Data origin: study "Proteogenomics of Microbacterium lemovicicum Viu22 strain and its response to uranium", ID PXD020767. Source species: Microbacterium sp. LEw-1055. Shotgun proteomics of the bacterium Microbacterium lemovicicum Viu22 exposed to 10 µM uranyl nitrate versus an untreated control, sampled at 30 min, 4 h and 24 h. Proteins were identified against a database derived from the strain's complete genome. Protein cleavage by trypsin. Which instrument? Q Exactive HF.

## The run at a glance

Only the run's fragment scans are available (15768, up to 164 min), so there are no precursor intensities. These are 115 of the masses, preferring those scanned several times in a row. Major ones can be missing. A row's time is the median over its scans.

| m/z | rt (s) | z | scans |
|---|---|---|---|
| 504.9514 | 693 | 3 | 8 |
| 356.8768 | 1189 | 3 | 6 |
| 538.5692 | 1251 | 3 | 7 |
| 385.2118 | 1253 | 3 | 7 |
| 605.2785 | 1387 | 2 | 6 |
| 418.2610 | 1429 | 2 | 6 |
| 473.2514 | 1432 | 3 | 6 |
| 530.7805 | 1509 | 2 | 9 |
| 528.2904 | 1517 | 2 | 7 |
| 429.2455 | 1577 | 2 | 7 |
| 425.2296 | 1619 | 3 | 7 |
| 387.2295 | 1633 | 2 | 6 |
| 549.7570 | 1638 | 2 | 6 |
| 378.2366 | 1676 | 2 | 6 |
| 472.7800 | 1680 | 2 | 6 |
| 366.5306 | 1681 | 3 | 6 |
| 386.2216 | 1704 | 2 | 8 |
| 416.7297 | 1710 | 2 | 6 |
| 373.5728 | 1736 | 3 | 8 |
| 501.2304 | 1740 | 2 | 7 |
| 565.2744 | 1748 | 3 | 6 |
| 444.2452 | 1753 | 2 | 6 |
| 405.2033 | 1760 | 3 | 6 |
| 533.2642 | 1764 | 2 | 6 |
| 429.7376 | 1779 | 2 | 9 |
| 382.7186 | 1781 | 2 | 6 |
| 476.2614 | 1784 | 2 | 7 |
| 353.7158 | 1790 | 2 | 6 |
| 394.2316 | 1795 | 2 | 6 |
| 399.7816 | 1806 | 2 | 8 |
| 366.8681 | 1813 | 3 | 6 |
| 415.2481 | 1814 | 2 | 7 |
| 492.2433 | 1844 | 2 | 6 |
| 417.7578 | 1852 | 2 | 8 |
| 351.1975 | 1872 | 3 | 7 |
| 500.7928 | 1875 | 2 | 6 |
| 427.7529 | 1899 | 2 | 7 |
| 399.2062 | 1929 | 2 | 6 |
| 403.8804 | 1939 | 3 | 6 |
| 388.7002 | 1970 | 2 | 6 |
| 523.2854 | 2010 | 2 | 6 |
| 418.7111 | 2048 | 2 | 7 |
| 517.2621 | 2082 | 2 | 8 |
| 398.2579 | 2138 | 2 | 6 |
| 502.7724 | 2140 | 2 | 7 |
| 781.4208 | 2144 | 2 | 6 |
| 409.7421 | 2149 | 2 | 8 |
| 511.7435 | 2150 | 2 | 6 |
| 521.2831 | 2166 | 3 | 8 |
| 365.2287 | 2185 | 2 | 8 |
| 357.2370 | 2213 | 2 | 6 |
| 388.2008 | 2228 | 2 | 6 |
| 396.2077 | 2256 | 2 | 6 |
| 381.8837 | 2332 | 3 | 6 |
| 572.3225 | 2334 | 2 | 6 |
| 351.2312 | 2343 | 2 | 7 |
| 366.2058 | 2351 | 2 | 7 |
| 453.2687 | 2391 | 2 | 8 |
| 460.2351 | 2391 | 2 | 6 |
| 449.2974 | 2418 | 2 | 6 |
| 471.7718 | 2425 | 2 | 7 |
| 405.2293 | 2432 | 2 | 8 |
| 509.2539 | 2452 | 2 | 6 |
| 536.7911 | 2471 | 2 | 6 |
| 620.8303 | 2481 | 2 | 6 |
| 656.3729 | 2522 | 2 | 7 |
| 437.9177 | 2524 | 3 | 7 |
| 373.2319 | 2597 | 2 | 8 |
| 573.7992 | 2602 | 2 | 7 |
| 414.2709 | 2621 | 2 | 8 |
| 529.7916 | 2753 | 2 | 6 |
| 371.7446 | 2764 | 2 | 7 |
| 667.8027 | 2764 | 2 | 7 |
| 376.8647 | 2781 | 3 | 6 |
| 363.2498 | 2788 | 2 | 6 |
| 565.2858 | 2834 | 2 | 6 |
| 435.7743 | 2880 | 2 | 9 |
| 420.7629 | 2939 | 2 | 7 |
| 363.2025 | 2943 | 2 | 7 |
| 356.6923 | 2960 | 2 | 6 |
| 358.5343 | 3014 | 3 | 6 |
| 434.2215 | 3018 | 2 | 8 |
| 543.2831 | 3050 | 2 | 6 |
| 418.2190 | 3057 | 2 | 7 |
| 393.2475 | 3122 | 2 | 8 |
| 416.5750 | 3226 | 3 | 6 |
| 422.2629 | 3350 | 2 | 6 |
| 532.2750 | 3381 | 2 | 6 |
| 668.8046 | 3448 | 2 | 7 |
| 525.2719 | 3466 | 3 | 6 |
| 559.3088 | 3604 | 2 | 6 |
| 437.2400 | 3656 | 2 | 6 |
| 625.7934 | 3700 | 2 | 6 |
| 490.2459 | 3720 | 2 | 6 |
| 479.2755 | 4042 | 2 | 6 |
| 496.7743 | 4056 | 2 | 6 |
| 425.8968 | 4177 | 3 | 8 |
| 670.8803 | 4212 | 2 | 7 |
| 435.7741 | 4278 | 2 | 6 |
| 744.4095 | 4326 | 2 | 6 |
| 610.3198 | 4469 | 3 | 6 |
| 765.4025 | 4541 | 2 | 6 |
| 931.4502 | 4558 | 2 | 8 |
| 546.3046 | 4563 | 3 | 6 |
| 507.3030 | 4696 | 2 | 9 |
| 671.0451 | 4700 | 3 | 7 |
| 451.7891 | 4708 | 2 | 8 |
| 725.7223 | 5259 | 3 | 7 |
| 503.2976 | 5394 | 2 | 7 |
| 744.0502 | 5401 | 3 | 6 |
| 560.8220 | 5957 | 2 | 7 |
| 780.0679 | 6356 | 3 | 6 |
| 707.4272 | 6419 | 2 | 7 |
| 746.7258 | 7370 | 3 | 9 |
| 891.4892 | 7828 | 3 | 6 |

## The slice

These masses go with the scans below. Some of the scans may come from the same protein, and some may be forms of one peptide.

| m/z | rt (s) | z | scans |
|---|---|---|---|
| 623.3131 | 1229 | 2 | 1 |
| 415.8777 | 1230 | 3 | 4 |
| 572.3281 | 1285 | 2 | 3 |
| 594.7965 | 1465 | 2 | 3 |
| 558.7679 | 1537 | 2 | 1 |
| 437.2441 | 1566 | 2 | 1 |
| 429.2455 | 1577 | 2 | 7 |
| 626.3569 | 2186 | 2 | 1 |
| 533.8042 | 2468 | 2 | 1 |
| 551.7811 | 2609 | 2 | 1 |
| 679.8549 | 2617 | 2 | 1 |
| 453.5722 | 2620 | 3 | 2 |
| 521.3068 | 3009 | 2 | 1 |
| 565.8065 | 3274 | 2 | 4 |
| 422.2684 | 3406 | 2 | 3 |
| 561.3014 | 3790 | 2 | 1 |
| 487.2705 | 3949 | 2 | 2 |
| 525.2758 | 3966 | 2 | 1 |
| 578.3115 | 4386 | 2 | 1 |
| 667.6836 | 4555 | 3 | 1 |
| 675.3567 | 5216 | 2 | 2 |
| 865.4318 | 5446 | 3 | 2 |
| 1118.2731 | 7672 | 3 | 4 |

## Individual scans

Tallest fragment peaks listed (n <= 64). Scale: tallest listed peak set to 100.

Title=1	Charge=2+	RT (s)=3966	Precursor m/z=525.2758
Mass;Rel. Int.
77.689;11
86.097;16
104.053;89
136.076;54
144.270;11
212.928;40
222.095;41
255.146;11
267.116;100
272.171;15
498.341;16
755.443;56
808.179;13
Shortlist:
  MYGAEILPR, probability 90%
Peak labels:
86.097	L/I immonium
104.053	M immonium
136.076	Y immonium
255.146	y2-NH3
267.116	a2
272.171	y2
498.341	y4
755.443	y7

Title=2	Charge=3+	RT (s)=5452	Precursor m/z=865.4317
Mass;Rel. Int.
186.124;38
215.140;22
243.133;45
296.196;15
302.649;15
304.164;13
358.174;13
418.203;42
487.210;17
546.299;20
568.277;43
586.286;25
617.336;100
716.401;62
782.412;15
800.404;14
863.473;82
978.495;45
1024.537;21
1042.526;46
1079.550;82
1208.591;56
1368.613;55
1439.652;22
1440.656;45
Shortlist:
  EGDGKVTLIELAC(+57.02)ETDFVAKNER, probability 99%
Peak labels:
186.124	int GK
215.140	int TL
243.133	int IE
304.164	y2
358.174	int GDGK
418.203	y3
487.210	b5
546.299	y4
568.277	b6-H2O
586.286	b6
617.336	y5
716.401	y6
782.412	b8-H2O
800.404	b8
863.473	y7
978.495	y8
1024.537	b10-H2O
1042.526	b10
1079.550	y9
1208.591	y10
1368.613	y11
1439.652	y12

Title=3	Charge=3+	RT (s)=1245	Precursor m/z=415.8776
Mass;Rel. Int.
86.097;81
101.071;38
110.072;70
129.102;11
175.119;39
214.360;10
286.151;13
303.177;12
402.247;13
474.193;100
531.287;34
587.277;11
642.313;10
Shortlist:
  SRDDLQEVQR, probability 99%
From: a variant or close relative of YajQ family cyclic di-GMP-binding protein (NMQ05_14680, A0ACD4B4C5, Microbacterium maritypicum)
Peak labels:
86.097	L/I immonium
101.071	Q immonium
175.119	y1
286.151	y2-NH3
303.177	y2
402.247	y3
474.193	b4
531.287	y4
587.277	b5
642.313	y5-NH3

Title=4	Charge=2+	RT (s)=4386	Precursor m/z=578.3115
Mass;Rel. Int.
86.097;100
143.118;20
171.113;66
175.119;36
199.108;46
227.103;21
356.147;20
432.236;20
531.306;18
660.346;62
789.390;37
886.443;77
Shortlist:
  IGVPEEVAWR, probability 99%
From: Glucose-1-phosphate thymidylyltransferase (rfbA, A0A2T7WXP7, Microbacterium testaceum)
Peak labels:
86.097	L/I immonium
143.118	a2
171.113	b2
175.119	y1
199.108	int PE-CO
227.103	int PE
356.147	int PEE
432.236	y3
531.306	y4
660.346	y5
789.390	y6
886.443	y7

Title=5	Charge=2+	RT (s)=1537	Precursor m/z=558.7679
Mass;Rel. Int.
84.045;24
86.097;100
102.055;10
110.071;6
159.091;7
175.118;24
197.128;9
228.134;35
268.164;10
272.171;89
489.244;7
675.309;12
Shortlist:
  INVDADEQGR, probability 90%
From: N-acetyltransferase (MTE01_02410, A0A4Y3QGA8, Microbacterium testaceum)
Peak labels:
84.045	E-H2O immonium
86.097	L/I immonium
102.055	E immonium
175.118	y1
228.134	b2
489.244	y4
675.309	y6

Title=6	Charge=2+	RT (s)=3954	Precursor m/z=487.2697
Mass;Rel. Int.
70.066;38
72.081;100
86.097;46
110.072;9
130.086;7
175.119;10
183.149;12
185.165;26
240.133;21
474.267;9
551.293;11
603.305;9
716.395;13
Shortlist:
  ASVLEELGR, probability 99%
Peak labels:
72.081	V immonium
86.097	L/I immonium
175.119	y1
240.133	b3-H2O
474.267	y4
603.305	y5
716.395	y6

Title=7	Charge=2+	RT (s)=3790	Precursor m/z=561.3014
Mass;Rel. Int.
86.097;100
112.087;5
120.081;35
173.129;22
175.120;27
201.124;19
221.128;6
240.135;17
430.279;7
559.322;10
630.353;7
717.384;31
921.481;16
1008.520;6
Shortlist:
  LSGFSAELAAR, probability 99%
Peak labels:
86.097	L/I immonium
112.087	R-NH3 immonium
120.081	F immonium
173.129	a2
175.120	y1
201.124	b2
240.135	b3-H2O
430.279	y4
559.322	y5
630.353	y6
717.384	y7
921.481	y9
1008.520	y10

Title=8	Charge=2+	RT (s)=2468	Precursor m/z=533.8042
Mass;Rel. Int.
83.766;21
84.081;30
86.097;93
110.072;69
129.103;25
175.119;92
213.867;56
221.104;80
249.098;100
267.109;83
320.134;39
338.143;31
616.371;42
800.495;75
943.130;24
Shortlist:
  EHAILQSLR, probability 99%
Peak labels:
86.097	L/I immonium
110.072	H immonium
175.119	y1
249.098	b2-H2O
267.109	b2
320.134	b3-H2O
338.143	b3
616.371	y5
800.495	y7

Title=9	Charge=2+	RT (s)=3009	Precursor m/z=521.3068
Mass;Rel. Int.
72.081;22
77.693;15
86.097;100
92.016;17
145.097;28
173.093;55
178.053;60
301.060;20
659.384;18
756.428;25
Shortlist:
  TALPGTLAAAR, probability 90%
Peak labels:
86.097	L/I immonium
145.097	a2
173.093	b2
659.384	y7
756.428	y8

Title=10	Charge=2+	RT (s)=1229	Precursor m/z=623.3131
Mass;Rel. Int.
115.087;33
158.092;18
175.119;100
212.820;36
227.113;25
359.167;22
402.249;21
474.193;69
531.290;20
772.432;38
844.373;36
Same neutral mass as scan 3, in a different charge state and at about the same time. Recurring here: that scan's b4, y1, y3 and y4.
Shortlist:
  SRDDLQEVQR, probability 99%
From: a variant or close relative of YajQ family cyclic di-GMP-binding protein (NMQ05_14680, A0ACD4B4C5, Microbacterium maritypicum)
Peak labels:
158.092	y1-NH3
175.119	y1
227.113	b2-NH3
359.167	b3
402.249	y3
474.193	b4
531.290	y4
772.432	y6
844.373	b7

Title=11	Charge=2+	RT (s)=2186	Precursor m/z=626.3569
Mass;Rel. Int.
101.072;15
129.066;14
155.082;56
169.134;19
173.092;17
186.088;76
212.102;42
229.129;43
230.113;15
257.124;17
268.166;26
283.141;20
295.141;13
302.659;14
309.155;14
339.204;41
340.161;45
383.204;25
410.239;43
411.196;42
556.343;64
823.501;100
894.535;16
Shortlist:
  GAGATAPVAPVAAAK, probability 90%
Peak labels:
101.072	a2
129.066	b2
155.082	int AT-H2O
173.092	int AT
186.088	b3
212.102	int GAT-H2O
229.129	a4
230.113	int GAT
257.124	b4
268.166	int APV
339.204	int APVA
340.161	b5-H2O
410.239	int PVAAA
411.196	b6-H2O
556.343	y6
823.501	y9
894.535	y10

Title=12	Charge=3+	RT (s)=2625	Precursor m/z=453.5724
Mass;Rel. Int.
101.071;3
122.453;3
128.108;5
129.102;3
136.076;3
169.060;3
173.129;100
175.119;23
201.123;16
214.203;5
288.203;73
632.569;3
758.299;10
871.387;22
Shortlist:
  SLLGQEGRDDLR, probability 90%
Peak labels:
101.071	Q immonium
173.129	a2
175.119	y1
201.123	b2
288.203	y2

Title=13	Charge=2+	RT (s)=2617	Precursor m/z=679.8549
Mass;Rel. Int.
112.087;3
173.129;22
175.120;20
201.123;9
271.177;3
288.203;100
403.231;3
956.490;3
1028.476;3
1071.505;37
Same neutral mass as scan 12, in a different charge state and at about the same time. Shared peaks include that scan's b2, y1 and y2.
Shortlist:
  SLLGQEGRDDLR, probability 90%
Peak labels:
112.087	R-NH3 immonium
173.129	a2
175.120	y1
201.123	b2
271.177	y2-NH3
288.203	y2
403.231	y3
956.490	b9
1028.476	y9-NH3
1071.505	b10

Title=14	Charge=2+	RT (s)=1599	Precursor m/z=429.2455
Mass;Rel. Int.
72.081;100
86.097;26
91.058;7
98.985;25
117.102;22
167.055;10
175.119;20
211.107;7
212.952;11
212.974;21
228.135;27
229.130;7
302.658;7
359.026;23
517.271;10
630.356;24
Shortlist:
  VQLAEAAR, probability 90%
Peak labels:
72.081	V immonium
86.097	L/I immonium
175.119	y1
211.107	b2-NH3
228.135	b2
229.130	y2-NH3
517.271	y5
630.356	y6

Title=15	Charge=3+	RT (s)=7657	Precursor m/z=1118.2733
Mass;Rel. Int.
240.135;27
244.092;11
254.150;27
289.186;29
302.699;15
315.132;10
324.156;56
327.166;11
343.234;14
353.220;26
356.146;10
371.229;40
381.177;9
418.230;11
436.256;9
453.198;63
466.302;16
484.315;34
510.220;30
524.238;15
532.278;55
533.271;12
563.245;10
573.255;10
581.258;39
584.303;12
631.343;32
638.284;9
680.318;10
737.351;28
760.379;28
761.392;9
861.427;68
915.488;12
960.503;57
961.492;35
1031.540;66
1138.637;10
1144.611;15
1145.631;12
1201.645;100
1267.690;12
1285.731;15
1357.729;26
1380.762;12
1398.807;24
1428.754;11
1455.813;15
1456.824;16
Shortlist: none found

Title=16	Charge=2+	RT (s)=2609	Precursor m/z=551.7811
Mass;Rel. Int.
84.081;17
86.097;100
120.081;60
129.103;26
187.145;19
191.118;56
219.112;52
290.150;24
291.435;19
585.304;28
Shortlist:
  AFAVEPEPSR, probability 90%
Peak labels:
120.081	F immonium
191.118	a2
219.112	b2
290.150	b3
585.304	y5

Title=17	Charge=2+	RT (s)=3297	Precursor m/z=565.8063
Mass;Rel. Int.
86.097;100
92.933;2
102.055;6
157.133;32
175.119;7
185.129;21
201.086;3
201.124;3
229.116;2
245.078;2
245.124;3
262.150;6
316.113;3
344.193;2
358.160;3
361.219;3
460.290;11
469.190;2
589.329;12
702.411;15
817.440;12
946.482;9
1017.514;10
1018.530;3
Shortlist:
  IAEDLEVVSR, probability 99%
Peak labels:
86.097	L/I immonium
102.055	E immonium
157.133	a2
175.119	y1
185.129	b2
201.086	int AE
201.124	int DL-CO
229.116	int DL
245.078	int ED
245.124	y2-NH3
262.150	y2
316.113	int AED
344.193	y3-NH3
358.160	int EDL
361.219	y3
460.290	y4
589.329	y5
702.411	y6
817.440	y7
946.482	y8
1017.514	y9

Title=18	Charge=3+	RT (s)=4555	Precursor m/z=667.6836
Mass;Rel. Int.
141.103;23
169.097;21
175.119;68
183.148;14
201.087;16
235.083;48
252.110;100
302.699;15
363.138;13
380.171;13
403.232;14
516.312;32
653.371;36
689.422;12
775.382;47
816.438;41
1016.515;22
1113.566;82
Shortlist:
  NHQGPLAGLPAEYHLLDR, probability 99%
Peak labels:
141.103	int PA-CO
169.097	int PA
175.119	y1
201.087	int AE
235.083	b2-NH3
252.110	b2
363.138	b3-NH3
380.171	b3
403.232	y3
516.312	y4
653.371	y5
775.382	b8
816.438	y6
1016.515	y8
1113.566	y9

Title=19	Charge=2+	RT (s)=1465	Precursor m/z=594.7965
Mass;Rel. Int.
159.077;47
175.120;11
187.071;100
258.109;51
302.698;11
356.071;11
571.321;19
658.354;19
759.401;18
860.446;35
Shortlist:
  DAAATTSPEVAR, probability 99%
Peak labels:
159.077	a2
175.120	y1
187.071	b2
258.109	b3
571.321	y5
658.354	y6
759.401	y7
860.446	y8

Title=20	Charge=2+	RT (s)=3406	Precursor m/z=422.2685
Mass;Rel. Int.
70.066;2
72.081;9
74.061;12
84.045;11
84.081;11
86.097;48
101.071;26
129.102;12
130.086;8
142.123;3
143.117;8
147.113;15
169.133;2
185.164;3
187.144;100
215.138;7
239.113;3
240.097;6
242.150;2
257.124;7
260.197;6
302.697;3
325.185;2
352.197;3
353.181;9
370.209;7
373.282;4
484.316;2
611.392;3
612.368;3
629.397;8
Shortlist:
  TLQQLLK, probability 98%
From: Transcription elongation factor GreA (greA, A0A147F4D5, Microbacterium testaceum)
Peak labels:
74.061	a1
84.045	Q-NH3 immonium
84.081	K-NH3 immonium
86.097	L/I immonium
101.071	Q immonium
129.102	y1-H2O
130.086	y1-NH3
147.113	y1
187.144	a2
215.138	b2
242.150	int LQ
257.124	int QQ
260.197	y2
325.185	b3-H2O
370.209	int LQQ
373.282	y3
484.316	y4-NH3
612.368	y5-NH3
629.397	y5

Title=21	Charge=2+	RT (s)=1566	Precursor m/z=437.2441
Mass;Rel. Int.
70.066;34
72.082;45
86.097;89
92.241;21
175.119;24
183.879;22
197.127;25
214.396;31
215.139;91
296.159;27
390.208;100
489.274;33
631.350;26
Shortlist:
  ELAAVGASR, probability 85%
Peak labels:
72.082	V immonium
86.097	L/I immonium
175.119	y1
215.139	a2
296.159	b3-H2O
390.208	y4
489.274	y5
631.350	y7

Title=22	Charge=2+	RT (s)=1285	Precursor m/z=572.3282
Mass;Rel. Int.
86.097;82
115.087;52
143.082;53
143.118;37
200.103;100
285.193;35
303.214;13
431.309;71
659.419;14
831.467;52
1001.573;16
Shortlist:
  AAGLGDLDKRK, probability 99%
Peak labels:
86.097	L/I immonium
115.087	a2
143.082	b2
200.103	b3
303.214	y2
431.309	y3
659.419	y5
831.467	y7
1001.573	y9

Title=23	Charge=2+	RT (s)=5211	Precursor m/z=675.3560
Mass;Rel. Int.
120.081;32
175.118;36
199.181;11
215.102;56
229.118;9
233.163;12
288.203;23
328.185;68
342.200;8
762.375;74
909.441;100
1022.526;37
Shortlist:
  VDLLFGSNSELR, probability 99%
Peak labels:
120.081	F immonium
175.118	y1
215.102	b2
229.118	int DL
288.203	y2
328.185	b3
342.200	int DLL
762.375	y7
909.441	y8
1022.526	y9

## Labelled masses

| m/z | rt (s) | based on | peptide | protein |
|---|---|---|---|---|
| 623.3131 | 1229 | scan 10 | SRDDLQEVQR | a variant or close relative of YajQ family cyclic di-GMP-binding protein (A0ACD4B4C5) |
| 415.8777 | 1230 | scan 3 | SRDDLQEVQR | a variant or close relative of YajQ family cyclic di-GMP-binding protein (A0ACD4B4C5) |
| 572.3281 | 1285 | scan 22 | AAGLGDLDKRK | - |
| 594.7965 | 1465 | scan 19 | DAAATTSPEVAR | - |
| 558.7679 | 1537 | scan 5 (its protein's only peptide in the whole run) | INVDADEQGR | N-acetyltransferase (A0A4Y3QGA8) (rests on one peptide) |
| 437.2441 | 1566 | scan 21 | ELAAVGASR | - |
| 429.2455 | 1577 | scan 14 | VQLAEAAR | - |
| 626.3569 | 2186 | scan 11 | GAGATAPVAPVAAAK | - |
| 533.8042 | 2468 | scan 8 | EHAILQSLR | - |
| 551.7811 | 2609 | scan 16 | AFAVEPEPSR | - |
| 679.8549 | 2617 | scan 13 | SLLGQEGRDDLR | - |
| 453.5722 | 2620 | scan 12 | SLLGQEGRDDLR | - |
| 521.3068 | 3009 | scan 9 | TALPGTLAAAR | - |
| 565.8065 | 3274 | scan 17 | IAEDLEVVSR | - |
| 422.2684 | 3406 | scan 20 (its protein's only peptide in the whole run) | TLQQLLK | greA (rests on one peptide) |
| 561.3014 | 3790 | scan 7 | LSGFSAELAAR | - |
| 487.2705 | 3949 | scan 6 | ASVLEELGR | - |
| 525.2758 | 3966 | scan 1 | MYGAEILPR | - |
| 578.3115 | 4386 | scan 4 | IGVPEEVAWR | rfbA |
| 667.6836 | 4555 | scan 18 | NHQGPLAGLPAEYHLLDR | - |
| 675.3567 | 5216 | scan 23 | VDLLFGSNSELR | - |
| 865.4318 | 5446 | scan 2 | EGDGKVTLIELAC(+57.02)ETDFVAKNER | - |
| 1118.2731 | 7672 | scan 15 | not assigned | - |